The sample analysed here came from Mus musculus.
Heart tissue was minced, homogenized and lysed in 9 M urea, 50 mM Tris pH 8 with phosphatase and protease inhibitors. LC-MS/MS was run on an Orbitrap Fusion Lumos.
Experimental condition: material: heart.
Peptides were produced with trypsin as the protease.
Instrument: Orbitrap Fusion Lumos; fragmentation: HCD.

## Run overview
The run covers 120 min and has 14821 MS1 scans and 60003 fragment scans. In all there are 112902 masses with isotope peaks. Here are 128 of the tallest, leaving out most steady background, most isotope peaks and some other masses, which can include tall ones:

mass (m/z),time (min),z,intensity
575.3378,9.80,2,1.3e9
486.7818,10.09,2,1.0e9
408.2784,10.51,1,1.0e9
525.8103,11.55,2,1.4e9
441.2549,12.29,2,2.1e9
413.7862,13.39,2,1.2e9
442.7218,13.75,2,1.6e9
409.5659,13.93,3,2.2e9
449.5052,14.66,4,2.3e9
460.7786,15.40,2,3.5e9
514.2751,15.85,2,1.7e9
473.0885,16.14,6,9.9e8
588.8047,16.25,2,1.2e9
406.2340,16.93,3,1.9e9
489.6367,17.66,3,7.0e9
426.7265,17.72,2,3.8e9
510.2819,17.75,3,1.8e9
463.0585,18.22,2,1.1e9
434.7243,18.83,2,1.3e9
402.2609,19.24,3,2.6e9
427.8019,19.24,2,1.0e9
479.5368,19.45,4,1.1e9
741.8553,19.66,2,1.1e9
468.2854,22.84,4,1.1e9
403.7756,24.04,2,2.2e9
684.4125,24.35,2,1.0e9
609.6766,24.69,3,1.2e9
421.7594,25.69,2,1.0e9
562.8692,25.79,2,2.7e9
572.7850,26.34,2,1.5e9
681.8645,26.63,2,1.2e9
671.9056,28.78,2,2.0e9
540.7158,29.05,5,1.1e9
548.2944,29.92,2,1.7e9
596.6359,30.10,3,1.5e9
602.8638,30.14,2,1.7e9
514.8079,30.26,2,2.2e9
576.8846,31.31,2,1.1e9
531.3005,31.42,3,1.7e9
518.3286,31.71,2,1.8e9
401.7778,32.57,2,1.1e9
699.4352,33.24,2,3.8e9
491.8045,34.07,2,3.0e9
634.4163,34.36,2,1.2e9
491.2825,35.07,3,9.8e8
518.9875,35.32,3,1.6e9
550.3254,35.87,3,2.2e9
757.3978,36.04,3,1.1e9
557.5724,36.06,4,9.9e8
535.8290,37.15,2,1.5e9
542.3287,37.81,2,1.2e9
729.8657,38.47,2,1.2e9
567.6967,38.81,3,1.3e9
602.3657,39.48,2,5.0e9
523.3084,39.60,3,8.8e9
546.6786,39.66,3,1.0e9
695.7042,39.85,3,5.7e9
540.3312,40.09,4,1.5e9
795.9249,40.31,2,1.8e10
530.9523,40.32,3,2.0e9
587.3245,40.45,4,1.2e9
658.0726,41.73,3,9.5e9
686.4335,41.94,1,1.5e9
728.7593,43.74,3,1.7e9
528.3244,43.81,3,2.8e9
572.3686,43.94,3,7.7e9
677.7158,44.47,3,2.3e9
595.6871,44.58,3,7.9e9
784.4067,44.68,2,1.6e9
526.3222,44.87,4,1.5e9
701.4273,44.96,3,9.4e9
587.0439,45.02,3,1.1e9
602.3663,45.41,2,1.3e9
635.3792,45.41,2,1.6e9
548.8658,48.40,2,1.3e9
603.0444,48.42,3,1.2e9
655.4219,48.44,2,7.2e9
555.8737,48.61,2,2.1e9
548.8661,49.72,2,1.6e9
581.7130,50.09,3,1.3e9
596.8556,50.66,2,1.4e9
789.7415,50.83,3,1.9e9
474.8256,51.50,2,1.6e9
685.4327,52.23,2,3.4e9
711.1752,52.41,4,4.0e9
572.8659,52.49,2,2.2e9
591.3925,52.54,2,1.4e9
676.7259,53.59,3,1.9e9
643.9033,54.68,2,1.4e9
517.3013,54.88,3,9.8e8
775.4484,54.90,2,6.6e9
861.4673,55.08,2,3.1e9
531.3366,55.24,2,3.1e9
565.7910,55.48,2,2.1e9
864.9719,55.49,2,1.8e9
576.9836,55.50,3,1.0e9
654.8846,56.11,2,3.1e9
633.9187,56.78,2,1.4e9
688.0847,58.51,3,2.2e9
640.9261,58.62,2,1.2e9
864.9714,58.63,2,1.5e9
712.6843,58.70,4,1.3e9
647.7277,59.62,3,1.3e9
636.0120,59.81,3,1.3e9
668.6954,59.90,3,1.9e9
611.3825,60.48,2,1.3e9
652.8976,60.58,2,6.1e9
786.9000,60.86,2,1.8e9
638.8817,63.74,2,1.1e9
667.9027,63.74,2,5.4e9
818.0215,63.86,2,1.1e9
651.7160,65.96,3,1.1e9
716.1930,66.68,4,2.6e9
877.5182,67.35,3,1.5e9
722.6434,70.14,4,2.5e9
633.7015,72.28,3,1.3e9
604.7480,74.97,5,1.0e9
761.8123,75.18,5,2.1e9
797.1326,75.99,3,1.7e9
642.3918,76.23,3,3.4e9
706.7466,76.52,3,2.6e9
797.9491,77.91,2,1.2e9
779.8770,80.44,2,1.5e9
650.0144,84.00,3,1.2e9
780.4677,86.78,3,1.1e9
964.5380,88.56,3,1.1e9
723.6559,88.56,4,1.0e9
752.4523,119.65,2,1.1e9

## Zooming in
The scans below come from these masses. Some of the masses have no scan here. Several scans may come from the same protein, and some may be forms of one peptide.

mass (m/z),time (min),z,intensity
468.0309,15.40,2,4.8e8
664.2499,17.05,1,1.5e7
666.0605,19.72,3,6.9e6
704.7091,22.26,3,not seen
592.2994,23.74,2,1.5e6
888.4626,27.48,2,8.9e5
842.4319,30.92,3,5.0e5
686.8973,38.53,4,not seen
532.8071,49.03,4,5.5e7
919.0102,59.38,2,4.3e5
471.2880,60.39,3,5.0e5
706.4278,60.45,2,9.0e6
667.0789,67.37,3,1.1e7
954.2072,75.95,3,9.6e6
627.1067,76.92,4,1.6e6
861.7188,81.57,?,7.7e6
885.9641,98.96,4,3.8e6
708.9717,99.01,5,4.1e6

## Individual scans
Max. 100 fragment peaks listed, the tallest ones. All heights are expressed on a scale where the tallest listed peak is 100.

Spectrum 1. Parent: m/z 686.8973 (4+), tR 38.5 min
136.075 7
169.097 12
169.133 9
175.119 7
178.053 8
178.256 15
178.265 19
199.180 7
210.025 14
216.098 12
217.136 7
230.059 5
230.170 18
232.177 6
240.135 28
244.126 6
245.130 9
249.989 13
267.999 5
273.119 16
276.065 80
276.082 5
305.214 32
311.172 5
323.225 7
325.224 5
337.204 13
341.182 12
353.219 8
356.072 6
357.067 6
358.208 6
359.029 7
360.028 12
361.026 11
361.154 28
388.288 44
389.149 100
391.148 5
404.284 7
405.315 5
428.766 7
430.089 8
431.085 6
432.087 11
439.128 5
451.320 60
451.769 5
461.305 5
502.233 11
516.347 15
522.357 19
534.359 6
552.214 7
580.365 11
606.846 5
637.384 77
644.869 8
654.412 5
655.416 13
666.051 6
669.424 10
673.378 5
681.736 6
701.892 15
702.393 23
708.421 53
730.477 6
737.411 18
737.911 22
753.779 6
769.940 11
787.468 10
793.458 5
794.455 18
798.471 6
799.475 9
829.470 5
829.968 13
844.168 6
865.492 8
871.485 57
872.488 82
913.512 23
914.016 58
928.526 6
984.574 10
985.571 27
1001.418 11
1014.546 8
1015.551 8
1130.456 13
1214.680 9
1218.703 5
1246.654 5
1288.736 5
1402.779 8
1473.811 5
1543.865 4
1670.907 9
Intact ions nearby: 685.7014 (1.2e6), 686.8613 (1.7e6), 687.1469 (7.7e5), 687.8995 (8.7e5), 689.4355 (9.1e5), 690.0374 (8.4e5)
Putative IDs:
#1 TNGLTK(+304.21)PAALAGGPAK(+304.21)PGGTGGSR [highly likely]
Protein: Cullin-4A (Cul4a, Q3TCH7)
Explained peaks: 175.119: y1, 216.098: b2, 273.119: b3, 305.214: cleaved tag, 451.769: b6-NH3++, 644.869: y11++, 673.378: y12++, 701.892: y13++, 702.393: y13++ isotope, 737.411: y14++, 737.911: y14++ isotope, 829.470: y16++, 913.512: y18++, 1288.736: y11, 1402.779: y13, 1473.811: y14

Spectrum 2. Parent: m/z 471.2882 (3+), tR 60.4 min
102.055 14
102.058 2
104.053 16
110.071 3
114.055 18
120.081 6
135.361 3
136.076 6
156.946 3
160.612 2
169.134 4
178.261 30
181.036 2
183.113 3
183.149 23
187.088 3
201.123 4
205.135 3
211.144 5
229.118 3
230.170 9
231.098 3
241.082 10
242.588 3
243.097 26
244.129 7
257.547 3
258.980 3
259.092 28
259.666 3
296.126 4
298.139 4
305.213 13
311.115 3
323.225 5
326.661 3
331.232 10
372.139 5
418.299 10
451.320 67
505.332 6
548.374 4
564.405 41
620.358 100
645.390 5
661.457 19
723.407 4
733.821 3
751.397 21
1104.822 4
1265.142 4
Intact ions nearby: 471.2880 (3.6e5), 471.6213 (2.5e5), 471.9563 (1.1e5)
Putative IDs:
#1 (+304.21)-LSDMPLK(+304.21) [almost certain]
Protein: UDP-glucose:glycoprotein glucosyltransferase 1 (Uggt1, Q6P5E4)
Explained peaks: 104.053: immonium M, 183.149: internal PL-CO, 211.144: internal PL, 305.213: cleaved tag, 331.232: y3++, 418.299: b1, 451.320: y1, 505.332: b2, 564.405: y2, 620.358: b3, 661.457: y3, 723.407: a4, 751.397: b4

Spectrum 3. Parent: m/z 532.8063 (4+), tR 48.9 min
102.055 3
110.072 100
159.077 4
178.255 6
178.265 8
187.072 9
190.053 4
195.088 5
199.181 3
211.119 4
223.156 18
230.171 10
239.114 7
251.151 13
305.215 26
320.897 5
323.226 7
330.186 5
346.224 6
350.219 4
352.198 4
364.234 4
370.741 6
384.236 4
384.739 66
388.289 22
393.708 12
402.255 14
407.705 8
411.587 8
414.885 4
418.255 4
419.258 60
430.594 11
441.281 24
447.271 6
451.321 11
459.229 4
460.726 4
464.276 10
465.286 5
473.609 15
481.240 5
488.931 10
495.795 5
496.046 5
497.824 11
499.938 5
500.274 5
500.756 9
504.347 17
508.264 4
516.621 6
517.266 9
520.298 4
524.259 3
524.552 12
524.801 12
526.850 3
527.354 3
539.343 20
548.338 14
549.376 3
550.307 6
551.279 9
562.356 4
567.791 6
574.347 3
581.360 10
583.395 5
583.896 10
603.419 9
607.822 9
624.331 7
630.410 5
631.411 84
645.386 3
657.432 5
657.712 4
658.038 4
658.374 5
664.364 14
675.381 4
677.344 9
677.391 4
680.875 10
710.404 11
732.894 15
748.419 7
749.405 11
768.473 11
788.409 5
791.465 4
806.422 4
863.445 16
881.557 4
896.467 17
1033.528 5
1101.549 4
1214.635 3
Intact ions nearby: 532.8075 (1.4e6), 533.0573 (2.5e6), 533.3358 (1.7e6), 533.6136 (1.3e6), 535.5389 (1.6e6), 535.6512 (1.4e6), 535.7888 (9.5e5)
Putative IDs:
#1 (+304.21)-IVNHAVVNEDPNAK(+304.21) [more likely than not]
Protein: Kinesin-like protein KIF13A (Kif13a, Q9EQW7), if the peptide is right
Explained peaks: 102.055: immonium E, 110.072: immonium H, 305.215: cleaved tag, 384.739: b4++, 451.321: y1, 499.938: y11+++, 500.274: y11+++ isotope, 504.347: y2-H2O, 603.419: a3, 631.411: b3, 680.875: y10++, 749.405: y11++, 768.473: b4, 806.422: y12++

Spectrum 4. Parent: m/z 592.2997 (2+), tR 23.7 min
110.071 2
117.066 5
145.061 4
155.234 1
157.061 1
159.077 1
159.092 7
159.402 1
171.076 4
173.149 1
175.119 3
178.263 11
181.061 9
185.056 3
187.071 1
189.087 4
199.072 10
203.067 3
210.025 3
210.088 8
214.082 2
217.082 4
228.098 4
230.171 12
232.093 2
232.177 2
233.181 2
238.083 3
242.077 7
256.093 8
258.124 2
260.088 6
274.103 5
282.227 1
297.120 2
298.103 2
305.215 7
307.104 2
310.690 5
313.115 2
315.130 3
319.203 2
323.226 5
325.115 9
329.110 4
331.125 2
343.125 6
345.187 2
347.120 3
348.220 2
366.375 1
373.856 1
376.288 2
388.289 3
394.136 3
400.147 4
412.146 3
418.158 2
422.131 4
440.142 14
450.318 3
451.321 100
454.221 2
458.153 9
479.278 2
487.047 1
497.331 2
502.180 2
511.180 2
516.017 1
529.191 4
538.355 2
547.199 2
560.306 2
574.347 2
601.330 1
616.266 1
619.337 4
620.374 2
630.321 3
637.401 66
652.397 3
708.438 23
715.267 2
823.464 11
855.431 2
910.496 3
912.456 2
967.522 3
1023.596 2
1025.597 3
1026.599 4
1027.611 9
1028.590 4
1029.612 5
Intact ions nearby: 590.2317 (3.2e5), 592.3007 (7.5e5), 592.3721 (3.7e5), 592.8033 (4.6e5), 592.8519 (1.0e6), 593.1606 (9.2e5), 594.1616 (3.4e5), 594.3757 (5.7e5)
Putative IDs:
#1 ESGSDAWK(+304.21) [almost certain]
Protein: Alpha-aminoadipic semialdehyde dehydrogenase (Aldh7a1, Q9DBF1)
Explained peaks: 117.066: internal SG-CO, 145.061: internal SG, 159.077: internal DA-CO, 159.092: immonium W, 185.056: internal SD-H2O, 187.071: internal DA, 189.087: a2, 199.072: b2-H2O, 203.067: internal SD, 214.082: internal SGS-H2O, 217.082: b2, 232.093: internal SGS, 242.077: internal GSD-H2O, 256.093: b3-H2O, 258.124: internal AW, 260.088: internal GSD, 274.103: b3, 305.215: cleaved tag, 331.125: internal GSDA, 343.125: b4-H2O, 347.120: internal SGSD, 451.321: y1, 458.153: b5-H2O, 529.191: b6-H2O, 547.199: b6, 620.374: y2-NH3, 637.401: y2, 708.438: y3, 715.267: b7-H2O, 823.464: y4, 910.496: y5, 967.522: y6

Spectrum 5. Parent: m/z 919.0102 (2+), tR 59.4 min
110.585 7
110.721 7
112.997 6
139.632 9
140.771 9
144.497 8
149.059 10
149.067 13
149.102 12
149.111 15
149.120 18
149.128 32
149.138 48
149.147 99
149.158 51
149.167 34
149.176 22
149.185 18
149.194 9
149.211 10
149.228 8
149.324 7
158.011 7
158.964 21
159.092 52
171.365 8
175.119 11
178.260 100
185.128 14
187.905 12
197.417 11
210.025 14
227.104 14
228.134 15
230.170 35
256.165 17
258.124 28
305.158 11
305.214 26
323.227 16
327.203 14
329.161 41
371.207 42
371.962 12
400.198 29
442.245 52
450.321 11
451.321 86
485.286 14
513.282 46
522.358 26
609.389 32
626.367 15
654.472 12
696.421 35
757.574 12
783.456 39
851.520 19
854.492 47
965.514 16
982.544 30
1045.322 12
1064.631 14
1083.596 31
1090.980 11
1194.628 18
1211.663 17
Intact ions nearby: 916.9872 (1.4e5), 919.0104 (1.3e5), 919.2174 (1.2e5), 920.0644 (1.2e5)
Putative IDs:
#1 AIWAALQTQASSSAK(+304.21) [almost certain]
Protein: UDP-glucose:glycoprotein glucosyltransferase 1 (Uggt1, Q6P5E4)
Explained peaks: 159.092: immonium W, 185.128: b2, 256.165: internal AAL, 305.214: cleaved tag, 329.161: internal WAA, 371.207: b3, 442.245: b4, 451.321: y1, 485.286: a5, 513.282: b5, 522.358: y2, 609.389: y3, 626.367: b6, 696.421: y4, 783.456: y5, 854.492: y6, 965.514: b9-H2O, 982.544: y7, 1083.596: y8, 1194.628: y9-NH3, 1211.663: y9

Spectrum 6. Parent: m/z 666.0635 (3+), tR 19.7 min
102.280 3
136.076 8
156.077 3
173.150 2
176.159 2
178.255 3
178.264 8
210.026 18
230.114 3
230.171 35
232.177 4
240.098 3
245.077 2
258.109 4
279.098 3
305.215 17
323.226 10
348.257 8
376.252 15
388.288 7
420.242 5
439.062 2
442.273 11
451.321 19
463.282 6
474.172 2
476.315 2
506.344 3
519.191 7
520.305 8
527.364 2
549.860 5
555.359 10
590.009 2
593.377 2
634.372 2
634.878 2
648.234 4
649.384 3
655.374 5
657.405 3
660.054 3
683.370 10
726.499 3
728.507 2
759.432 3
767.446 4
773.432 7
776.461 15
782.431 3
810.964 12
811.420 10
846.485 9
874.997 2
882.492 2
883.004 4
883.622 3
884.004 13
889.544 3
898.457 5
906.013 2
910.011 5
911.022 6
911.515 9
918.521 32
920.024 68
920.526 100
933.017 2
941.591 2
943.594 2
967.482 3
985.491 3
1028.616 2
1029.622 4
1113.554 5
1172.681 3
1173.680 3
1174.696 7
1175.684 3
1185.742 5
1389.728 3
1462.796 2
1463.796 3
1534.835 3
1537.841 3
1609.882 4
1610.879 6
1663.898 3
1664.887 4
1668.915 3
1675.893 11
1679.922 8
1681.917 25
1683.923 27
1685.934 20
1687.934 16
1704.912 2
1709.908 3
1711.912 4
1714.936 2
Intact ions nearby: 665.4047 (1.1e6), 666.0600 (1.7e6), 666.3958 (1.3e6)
Putative IDs:
#1 (+304.21)-ASGYQSSQK(+304.21)K(+304.21) [almost certain]
Protein: Hepatoma-derived growth factor (Hdgf, P51859)
Explained peaks: 136.076: immonium Y, 305.215: cleaved tag, 348.257: a1, 376.252: b1, 451.321: y1, 463.282: b2, 506.344: y3++, 520.305: b3, 549.860: y4++, 593.377: y5++, 655.374: a4, 657.405: y6++, 660.054: prec-H2O+++, 683.370: b4, 767.446: y8++, 773.432: b9++, 810.964: y9++, 811.420: b5, 883.622: y2, 898.457: b6, 967.482: b7-H2O, 985.491: b7, 1113.554: b8, 1185.742: y5

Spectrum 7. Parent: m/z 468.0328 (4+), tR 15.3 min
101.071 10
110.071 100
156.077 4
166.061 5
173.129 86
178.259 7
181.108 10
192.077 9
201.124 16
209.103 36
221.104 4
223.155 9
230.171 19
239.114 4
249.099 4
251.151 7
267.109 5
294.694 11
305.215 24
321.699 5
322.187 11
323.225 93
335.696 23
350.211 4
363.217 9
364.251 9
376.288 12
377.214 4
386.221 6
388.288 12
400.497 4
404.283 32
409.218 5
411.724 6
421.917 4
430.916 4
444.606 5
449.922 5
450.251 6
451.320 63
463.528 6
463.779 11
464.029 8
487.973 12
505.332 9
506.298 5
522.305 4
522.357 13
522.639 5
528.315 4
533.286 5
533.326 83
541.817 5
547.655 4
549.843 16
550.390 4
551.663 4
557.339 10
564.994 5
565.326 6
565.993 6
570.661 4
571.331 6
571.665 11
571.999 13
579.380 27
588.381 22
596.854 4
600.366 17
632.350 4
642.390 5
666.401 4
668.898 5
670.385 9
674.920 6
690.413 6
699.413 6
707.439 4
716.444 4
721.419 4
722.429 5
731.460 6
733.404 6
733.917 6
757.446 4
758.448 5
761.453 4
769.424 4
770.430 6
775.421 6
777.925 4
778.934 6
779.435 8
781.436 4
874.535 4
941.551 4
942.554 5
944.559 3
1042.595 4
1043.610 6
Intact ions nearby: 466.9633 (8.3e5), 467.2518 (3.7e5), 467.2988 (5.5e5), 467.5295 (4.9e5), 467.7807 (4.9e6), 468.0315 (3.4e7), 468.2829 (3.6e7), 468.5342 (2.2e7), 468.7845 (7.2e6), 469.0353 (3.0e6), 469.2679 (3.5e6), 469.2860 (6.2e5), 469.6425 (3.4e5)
Putative IDs:
#1 (+304.21)-VEHTQLLHGVK(+304.21) [less likely]
Protein: Coiled-coil domain containing 166 (Ccdc166, S4R181), if the peptide is right
Explained peaks: 101.071: immonium Q, 110.071: immonium H, 305.215: cleaved tag, 335.696: b3++, 376.288: a1, 377.214: b4-H2O++, 386.221: b4++, 404.283: b1, 450.251: b5++, 451.320: y1, 463.528: prec-H2O++++, 463.779: prec-NH3++++, 464.029: prec-NH3++++ isotope, 505.332: a2, 533.326: b2, 550.390: y2, 642.390: a3, 668.898: y9++, 670.385: b3

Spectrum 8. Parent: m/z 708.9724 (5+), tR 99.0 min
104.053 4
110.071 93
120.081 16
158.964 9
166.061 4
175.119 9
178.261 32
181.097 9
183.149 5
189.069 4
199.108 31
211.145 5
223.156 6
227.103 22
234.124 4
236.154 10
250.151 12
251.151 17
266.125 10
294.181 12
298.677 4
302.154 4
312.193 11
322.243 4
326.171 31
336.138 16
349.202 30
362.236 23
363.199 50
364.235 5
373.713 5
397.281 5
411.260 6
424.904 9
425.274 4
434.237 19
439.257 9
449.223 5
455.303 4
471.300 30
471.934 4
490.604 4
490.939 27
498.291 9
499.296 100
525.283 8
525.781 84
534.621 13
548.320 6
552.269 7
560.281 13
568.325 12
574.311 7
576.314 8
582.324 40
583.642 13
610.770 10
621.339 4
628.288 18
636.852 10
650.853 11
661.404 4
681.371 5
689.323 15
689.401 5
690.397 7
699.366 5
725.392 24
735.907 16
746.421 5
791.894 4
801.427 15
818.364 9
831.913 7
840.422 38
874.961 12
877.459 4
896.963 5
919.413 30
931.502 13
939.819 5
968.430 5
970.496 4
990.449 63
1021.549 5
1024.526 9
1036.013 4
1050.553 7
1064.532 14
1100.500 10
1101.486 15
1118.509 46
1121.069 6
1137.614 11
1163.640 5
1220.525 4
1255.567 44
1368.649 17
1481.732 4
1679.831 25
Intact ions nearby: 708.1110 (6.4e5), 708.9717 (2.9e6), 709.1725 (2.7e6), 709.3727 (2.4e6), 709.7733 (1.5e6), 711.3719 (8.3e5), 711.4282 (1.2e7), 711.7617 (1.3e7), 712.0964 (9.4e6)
Putative IDs:
#1 (+304.21)-GHPEPLDLHLGMFLPTLLHQATEEQQER [almost certain]
Protein: Acyl-coenzyme A oxidase (Q8BW35)
Explained peaks: 104.053: immonium M, 110.071: immonium H, 120.081: immonium F, 175.119: y1, 181.097: internal PT-H2O, 183.149: internal PL-CO, 189.069: internal GM, 199.108: internal PT, 211.145: internal PL, 223.156: internal LH-CO, 227.103: internal PE, 250.151: b2++, 251.151: internal LH, 266.125: internal HQ, 294.181: internal LPT-H2O, 298.677: b3++, 302.154: internal LGM, 312.193: internal LPT, 326.171: internal PLD, 336.138: internal GMF, 362.236: b1, 363.199: b4++, 364.235: internal LHL, 425.274: internal LPTL, 434.237: b9+++, 439.257: internal PLDL, 449.223: internal LGMF, 471.300: a2, 471.934: b10+++, 490.939: b11+++, 499.296: b2, 525.781: b7++, 534.621: b12+++, 552.269: internal PEPLD, 560.281: y4, 576.314: internal PLDLH, 582.324: b8++, 583.642: b13+++, 621.339: b14+++, 628.288: y10++, 650.853: b9++, 689.323: y5, 689.401: internal PLDLHL, 690.397: internal PTLLHQ, 725.392: b4, 735.907: b11++, 791.894: y13++, 801.427: b12++, 818.364: y6, 831.913: y14-NH3++, 840.422: y14++, 874.961: b13++, 896.963: y15++, 919.413: y7, 931.502: b14++, 970.496: y16++, 990.449: y8, 1021.549: b16-H2O++, 1036.013: y17++, 1050.553: b7, 1064.532: y18++, 1100.500: y9-H2O, 1101.486: y9-NH3, 1118.509: y9, 1121.069: y19++, 1163.640: b8, 1255.567: y10, 1368.649: y11, 1481.732: y12, 1679.831: y14

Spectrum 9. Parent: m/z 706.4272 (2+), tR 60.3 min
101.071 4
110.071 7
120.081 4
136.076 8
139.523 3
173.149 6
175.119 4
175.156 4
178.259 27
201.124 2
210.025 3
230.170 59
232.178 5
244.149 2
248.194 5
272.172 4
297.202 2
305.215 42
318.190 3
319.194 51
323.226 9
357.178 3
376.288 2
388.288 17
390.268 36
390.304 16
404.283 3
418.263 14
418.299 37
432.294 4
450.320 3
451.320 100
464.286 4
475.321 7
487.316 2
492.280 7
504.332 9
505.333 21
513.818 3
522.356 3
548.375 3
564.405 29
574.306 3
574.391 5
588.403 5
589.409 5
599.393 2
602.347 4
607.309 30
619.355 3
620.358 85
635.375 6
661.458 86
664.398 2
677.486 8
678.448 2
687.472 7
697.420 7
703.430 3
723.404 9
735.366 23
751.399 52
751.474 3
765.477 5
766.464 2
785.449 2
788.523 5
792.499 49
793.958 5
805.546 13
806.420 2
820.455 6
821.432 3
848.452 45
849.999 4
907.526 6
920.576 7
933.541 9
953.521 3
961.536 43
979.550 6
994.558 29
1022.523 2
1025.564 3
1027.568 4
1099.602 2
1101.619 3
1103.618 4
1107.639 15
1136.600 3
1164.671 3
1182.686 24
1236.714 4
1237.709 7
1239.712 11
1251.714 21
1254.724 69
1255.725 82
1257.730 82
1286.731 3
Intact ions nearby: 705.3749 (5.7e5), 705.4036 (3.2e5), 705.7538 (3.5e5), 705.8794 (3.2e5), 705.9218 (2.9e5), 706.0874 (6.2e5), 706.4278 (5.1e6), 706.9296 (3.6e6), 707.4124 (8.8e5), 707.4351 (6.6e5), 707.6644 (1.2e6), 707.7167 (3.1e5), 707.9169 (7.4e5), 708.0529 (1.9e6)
Same neutral mass as scan 2, in a different charge state and at about the same time. Shared peaks include scan 2's b1, b2, b3, b4, y1, y2 and y3.
Putative IDs:
#1 (+304.21)-LSDMPLK(+304.21) [almost certain]
Protein: UDP-glucose:glycoprotein glucosyltransferase 1 (Uggt1, Q6P5E4)
Explained peaks: 305.215: cleaved tag, 390.304: a1, 418.299: b1, 451.320: y1, 487.316: b2-H2O, 505.333: b2, 564.405: y2, 602.347: b3-H2O, 620.358: b3, 661.458: y3, 697.420: prec-H2O++, 723.404: a4, 751.399: b4, 792.499: y4, 820.455: a5, 848.452: b5, 907.526: y5, 933.541: a6, 961.536: b6, 994.558: y6

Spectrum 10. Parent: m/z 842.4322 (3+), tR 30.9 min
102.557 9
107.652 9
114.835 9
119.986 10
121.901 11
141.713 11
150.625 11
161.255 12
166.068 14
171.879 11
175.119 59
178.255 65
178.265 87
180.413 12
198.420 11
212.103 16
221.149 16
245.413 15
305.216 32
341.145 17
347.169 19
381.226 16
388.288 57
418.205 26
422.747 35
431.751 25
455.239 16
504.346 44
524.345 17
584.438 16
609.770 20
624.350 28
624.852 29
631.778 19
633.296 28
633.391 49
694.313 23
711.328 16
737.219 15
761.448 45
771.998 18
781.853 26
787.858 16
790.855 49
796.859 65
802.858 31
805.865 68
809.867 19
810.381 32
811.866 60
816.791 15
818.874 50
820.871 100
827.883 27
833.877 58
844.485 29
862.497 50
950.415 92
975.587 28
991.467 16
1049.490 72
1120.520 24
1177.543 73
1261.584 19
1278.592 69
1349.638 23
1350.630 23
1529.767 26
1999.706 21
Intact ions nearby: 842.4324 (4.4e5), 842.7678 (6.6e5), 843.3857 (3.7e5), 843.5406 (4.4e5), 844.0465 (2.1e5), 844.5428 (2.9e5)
Putative IDs:
#1 K(+304.21)AEGATLSNATGAVESTSQAGDR [almost certain]
Protein: Protein kinase C and casein kinase substrate in neurons protein 1 (Pacsin1, Q61644)
Explained peaks: 175.119: y1, 305.216: cleaved tag, 347.169: y3, 381.226: b5++, 418.205: y4, 422.747: b6-H2O++, 431.751: b6++, 504.346: b2, 624.350: b10++, 624.852: b10++ isotope, 633.296: y6, 633.391: b3, 761.448: b5, 844.485: b6-H2O, 862.497: b6, 950.415: y9, 975.587: b7, 1049.490: y10, 1120.520: y11, 1177.543: y12, 1278.592: y13, 1349.638: y14, 1350.630: y14 isotope

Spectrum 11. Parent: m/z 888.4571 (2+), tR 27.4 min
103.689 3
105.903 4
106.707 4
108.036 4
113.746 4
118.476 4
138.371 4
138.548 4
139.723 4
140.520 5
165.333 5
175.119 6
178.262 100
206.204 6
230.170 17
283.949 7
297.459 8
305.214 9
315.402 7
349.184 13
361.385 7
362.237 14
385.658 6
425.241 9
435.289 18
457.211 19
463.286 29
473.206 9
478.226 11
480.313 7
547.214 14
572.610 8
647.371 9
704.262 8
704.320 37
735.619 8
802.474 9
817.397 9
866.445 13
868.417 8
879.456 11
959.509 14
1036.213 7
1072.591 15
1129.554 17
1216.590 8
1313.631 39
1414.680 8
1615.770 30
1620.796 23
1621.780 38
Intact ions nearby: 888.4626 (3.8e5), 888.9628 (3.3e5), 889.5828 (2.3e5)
Putative IDs:
#1 (+304.21)-GTPSPQSIPEESSR [almost certain]
Protein: Kinesin-like protein KIF13A (Kif13a, Q9EQW7)
Explained peaks: 175.119: y1, 305.214: cleaved tag, 349.184: y3, 362.237: b1, 435.289: a2, 463.286: b2, 478.226: y4, 647.371: b4, 704.320: y6, 817.397: y7, 879.456: prec-H2O++, 959.509: b7, 1072.591: b8, 1129.554: y10, 1216.590: y11, 1313.631: y12, 1414.680: y13

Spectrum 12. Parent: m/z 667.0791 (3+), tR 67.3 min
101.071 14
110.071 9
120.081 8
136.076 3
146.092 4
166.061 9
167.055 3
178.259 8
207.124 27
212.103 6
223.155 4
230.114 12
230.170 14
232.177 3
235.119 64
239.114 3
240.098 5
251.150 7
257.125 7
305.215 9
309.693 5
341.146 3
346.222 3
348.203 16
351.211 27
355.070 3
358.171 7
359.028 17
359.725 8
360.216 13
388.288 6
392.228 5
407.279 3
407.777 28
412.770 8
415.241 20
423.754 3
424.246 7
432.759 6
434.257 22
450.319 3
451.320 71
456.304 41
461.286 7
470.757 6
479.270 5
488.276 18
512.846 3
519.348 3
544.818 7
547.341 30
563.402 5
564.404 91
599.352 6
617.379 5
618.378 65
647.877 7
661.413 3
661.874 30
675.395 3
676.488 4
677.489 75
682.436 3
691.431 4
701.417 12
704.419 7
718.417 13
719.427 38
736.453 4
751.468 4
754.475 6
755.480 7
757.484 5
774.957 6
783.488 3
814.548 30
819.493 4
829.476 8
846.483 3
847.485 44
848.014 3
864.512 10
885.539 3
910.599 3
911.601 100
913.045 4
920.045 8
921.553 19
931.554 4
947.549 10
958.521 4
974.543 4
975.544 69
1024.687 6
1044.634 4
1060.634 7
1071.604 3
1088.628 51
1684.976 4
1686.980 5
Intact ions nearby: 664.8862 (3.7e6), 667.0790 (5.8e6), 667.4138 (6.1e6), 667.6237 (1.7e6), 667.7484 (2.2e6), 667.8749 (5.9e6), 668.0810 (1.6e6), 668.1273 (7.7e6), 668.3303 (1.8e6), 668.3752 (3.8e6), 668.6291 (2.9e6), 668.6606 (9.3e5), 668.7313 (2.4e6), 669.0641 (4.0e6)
Putative IDs:
#1 (+304.21)-ELATQQLPHLLK(+304.21) [almost certain]
Protein: Protein S100-A13 (S100a13, P97352)
Explained peaks: 101.071: immonium Q, 110.071: immonium H, 207.124: internal PH-CO, 212.103: internal TQ-H2O, 223.155: internal HL-CO, 230.114: internal TQ, 235.119: internal PH, 251.150: internal HL, 257.125: internal QQ, 305.215: cleaved tag, 348.203: internal LPH, 358.171: internal TQQ, 407.777: y4++, 434.257: b1, 451.320: y1, 456.304: y5++, 461.286: y9+++, 512.846: y6++, 519.348: a2, 547.341: b2, 564.404: y2, 618.378: b3, 661.874: b9++, 677.489: y3, 691.431: y9++, 701.417: b4-H2O, 718.417: b10++, 719.427: b4, 774.957: b11++, 783.488: y11++, 814.548: y4, 819.493: a5, 829.476: b5-H2O, 847.485: b5, 911.601: y5, 947.549: a6, 958.521: b6-NH3, 975.544: b6, 1024.687: y6, 1060.634: a7, 1071.604: b7-NH3, 1088.628: b7

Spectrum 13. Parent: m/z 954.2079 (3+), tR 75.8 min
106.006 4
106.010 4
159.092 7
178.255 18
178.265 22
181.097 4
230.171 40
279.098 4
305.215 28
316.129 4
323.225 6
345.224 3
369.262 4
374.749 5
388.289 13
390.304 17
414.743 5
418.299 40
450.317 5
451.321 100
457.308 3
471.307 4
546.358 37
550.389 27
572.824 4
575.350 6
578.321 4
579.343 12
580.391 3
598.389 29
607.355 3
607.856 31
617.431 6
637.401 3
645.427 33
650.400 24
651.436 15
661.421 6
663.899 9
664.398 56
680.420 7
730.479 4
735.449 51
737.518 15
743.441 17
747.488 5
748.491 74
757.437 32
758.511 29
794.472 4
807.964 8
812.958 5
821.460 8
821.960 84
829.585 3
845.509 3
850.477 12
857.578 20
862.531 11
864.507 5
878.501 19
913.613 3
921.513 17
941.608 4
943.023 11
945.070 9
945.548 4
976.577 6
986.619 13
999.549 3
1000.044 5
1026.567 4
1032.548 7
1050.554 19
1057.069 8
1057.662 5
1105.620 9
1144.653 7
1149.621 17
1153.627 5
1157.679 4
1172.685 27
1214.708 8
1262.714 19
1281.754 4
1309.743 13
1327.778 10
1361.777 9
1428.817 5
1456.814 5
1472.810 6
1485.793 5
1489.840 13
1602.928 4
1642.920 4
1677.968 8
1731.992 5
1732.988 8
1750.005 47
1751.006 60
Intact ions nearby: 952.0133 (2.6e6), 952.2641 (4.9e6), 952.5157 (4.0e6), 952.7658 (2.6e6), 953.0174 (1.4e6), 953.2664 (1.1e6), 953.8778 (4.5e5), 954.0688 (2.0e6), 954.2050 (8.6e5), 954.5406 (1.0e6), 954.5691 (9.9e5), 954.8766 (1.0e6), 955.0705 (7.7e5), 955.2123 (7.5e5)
Putative IDs:
#1 (+304.21)-K(+304.21)GFSEGLWEIENNPTVK(+304.21) [almost certain]
Protein: Hepatoma-derived growth factor (Hdgf, P51859)
Explained peaks: 159.092: immonium W, 305.215: cleaved tag, 369.262: b1++, 374.749: y4++, 451.321: y1, 471.307: b3++, 550.389: y2, 579.343: b5++, 607.856: b6++, 651.436: y3, 664.398: b7++, 730.479: y4-H2O, 737.518: b1, 748.491: y4, 757.437: b8++, 812.958: b9-H2O++, 821.960: b9++, 845.509: y5-NH3, 862.531: y5, 878.501: b10++, 913.613: a3, 941.608: b3, 943.023: b11++, 976.577: y6, 1000.044: b12++, 1057.069: b13++, 1105.620: y7, 1157.679: b5, 1214.708: b6, 1327.778: b7, 1642.920: b9

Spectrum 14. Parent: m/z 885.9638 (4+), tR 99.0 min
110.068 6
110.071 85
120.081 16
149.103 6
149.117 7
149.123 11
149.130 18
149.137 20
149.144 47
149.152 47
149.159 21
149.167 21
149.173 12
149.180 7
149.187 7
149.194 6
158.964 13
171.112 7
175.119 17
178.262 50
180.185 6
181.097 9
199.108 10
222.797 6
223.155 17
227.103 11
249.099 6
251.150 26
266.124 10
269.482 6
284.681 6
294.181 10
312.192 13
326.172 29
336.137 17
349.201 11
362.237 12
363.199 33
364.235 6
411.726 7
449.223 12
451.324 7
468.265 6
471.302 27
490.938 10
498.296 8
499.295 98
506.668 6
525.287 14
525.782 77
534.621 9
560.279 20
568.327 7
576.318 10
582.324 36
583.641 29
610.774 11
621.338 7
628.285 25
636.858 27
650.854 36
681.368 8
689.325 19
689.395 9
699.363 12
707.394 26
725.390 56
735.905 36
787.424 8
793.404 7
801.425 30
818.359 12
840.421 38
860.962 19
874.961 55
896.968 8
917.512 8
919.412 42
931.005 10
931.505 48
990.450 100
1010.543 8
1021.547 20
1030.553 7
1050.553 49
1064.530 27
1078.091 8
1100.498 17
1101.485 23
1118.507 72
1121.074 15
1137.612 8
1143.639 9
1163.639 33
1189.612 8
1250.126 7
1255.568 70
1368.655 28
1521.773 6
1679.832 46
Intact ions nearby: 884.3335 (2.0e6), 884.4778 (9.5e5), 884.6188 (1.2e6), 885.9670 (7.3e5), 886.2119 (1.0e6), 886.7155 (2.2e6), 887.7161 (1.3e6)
The same neutral mass as scan 8, at another charge and at about the same time. The peaks in common include that scan's y10, y10++, y11, y14, y14++, y15++, y18++ and y19++.
Putative IDs:
#1 (+304.21)-GHPEPLDLHLGMFLPTLLHQATEEQQER [almost certain]
Protein: Acyl-coenzyme A oxidase (Q8BW35)
Explained peaks: 110.071: immonium H, 120.081: immonium F, 171.112: internal LG, 175.119: y1, 181.097: internal PT-H2O, 199.108: internal PT, 223.155: internal LH-CO, 227.103: internal PE, 251.150: internal LH, 266.124: internal HQ, 294.181: internal LPT-H2O, 312.192: internal LPT, 326.172: internal PLD, 336.137: internal GMF, 362.237: b1, 363.199: b4++, 364.235: internal LHL, 411.726: b5++, 449.223: internal LGMF, 468.265: b6++, 471.302: a2, 490.938: b11+++, 499.295: b2, 525.782: b7++, 534.621: b12+++, 560.279: y4, 576.318: internal PLDLH, 582.324: b8++, 583.641: b13+++, 621.338: b14+++, 628.285: y10++, 650.854: b9++, 689.325: y5, 689.395: internal PLDLHL, 707.394: b10++, 725.390: b4, 735.905: b11++, 793.404: y20+++, 801.425: b12++, 818.359: y6, 840.421: y14++, 874.961: b13++, 896.968: y15++, 917.512: b6-H2O, 919.412: y7, 931.505: b14++, 990.450: y8, 1021.547: b16-H2O++, 1030.553: b16++, 1050.553: b7, 1064.530: y18++, 1078.091: b17-H2O++, 1100.498: y9-H2O, 1101.485: y9-NH3, 1118.507: y9, 1121.074: y19++, 1143.639: b18++, 1163.639: b8, 1189.612: y20++, 1255.568: y10, 1368.655: y11, 1521.773: y26++, 1679.832: y14

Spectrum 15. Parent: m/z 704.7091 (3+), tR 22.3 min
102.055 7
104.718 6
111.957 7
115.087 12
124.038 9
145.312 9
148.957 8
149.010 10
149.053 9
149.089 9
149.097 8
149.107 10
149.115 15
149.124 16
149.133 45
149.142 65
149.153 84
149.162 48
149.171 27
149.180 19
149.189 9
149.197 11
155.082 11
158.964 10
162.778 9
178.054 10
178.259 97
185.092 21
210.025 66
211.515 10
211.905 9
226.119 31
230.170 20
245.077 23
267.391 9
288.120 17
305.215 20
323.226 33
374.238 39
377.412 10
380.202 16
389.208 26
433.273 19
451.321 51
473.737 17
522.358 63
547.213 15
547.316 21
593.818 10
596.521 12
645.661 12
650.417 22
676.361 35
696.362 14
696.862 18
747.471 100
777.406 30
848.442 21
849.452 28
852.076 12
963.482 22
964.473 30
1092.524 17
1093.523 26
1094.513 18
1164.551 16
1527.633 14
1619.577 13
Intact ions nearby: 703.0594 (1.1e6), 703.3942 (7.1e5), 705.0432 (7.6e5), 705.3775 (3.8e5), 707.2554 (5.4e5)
Putative IDs:
#1 (+304.21)-QNETADEATTPQAK(+304.21) [almost certain]
Protein: Nucleolar and coiled-body phosphoprotein 1 (Nolc1, E9Q5C9)
Explained peaks: 102.055: immonium E, 288.120: internal TAD, 305.215: cleaved tag, 374.238: y4++, 433.273: b1, 451.321: y1, 522.358: y2, 547.316: b2, 650.417: y3, 676.361: b3, 747.471: y4, 777.406: b4, 848.442: b5, 963.482: b6, 1092.524: b7

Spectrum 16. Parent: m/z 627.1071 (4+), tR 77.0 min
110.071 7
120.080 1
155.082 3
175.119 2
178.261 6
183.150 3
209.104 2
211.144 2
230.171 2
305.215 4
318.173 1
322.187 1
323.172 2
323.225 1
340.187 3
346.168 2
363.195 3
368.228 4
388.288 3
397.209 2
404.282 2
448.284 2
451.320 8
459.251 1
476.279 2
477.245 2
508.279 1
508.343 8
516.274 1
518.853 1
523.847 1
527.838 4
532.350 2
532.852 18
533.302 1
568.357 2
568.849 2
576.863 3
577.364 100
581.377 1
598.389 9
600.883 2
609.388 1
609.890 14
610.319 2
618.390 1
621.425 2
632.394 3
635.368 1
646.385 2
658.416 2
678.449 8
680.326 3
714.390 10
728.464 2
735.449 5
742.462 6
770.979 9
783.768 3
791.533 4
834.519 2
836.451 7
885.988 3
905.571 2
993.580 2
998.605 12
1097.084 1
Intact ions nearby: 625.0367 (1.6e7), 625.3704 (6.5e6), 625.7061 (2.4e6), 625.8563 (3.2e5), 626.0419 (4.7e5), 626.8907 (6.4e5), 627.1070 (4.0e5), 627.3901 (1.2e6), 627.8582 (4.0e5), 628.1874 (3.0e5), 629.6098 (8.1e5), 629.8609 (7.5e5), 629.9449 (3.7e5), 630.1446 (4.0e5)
Putative IDs:
#1 (+304.21)-DMELSK(+304.21)DIMVHFK(+304.21) [almost certain]
Protein: Cullin-4A (Cul4a, Q3TCH7)
Explained peaks: 110.071: immonium H, 120.080: immonium F, 305.215: cleaved tag, 368.228: y3++, 451.320: y1, 598.389: y2, 680.326: b3, 714.390: b7++, 735.449: y3, 834.519: y4, 836.451: b9++, 885.988: b10++

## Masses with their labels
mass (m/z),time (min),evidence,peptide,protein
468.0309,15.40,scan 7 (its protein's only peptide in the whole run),(+304.21)-VEHTQLLHGVK(+304.21) (only a guess),"Ccdc166, if the peptide is right (rests on one peptide)"
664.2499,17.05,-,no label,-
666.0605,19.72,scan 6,(+304.21)-ASGYQSSQK(+304.21)K(+304.21),Hdgf
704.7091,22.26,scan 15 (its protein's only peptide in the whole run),(+304.21)-QNETADEATTPQAK(+304.21),Nolc1 (rests on one peptide)
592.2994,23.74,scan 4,ESGSDAWK(+304.21),Aldh7a1
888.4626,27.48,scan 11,(+304.21)-GTPSPQSIPEESSR,Kif13a
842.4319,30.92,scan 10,K(+304.21)AEGATLSNATGAVESTSQAGDR,Pacsin1
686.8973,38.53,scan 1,TNGLTK(+304.21)PAALAGGPAK(+304.21)PGGTGGSR,Cul4a
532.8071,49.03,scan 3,(+304.21)-IVNHAVVNEDPNAK(+304.21) (uncertain),"Kif13a, if the peptide is right"
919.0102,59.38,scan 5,AIWAALQTQASSSAK(+304.21),Uggt1
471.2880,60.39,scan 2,(+304.21)-LSDMPLK(+304.21),Uggt1
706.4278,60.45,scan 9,(+304.21)-LSDMPLK(+304.21),Uggt1
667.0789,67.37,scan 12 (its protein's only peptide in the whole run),(+304.21)-ELATQQLPHLLK(+304.21),S100a13 (rests on one peptide)
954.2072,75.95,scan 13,(+304.21)-K(+304.21)GFSEGLWEIENNPTVK(+304.21),Hdgf
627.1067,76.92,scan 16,(+304.21)-DMELSK(+304.21)DIMVHFK(+304.21),Cul4a
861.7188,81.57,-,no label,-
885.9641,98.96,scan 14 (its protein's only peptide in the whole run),(+304.21)-GHPEPLDLHLGMFLPTLLHQATEEQQER,Acyl-coenzyme A oxidase (Q8BW35) (rests on one peptide)
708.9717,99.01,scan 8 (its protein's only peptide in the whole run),(+304.21)-GHPEPLDLHLGMFLPTLLHQATEEQQER,Acyl-coenzyme A oxidase (Q8BW35) (rests on one peptide)

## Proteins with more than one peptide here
- Scans 1 and 16: 2 peptides of Cullin-4A (Cul4a, Q3TCH7). These scans cover residues 18-41 and 497-509 of its 759 residues.
- Scans 2, 5 and 9: 2 peptides of UDP-glucose:glycoprotein glucosyltransferase 1 (Uggt1, Q6P5E4). These scans cover residues 813-827 and 1028-1034 of its 1551 residues.
- Scans 6 and 13: 2 peptides of Hepatoma-derived growth factor (Hdgf, P51859). These scans cover residues 80-106 of its 237 residues.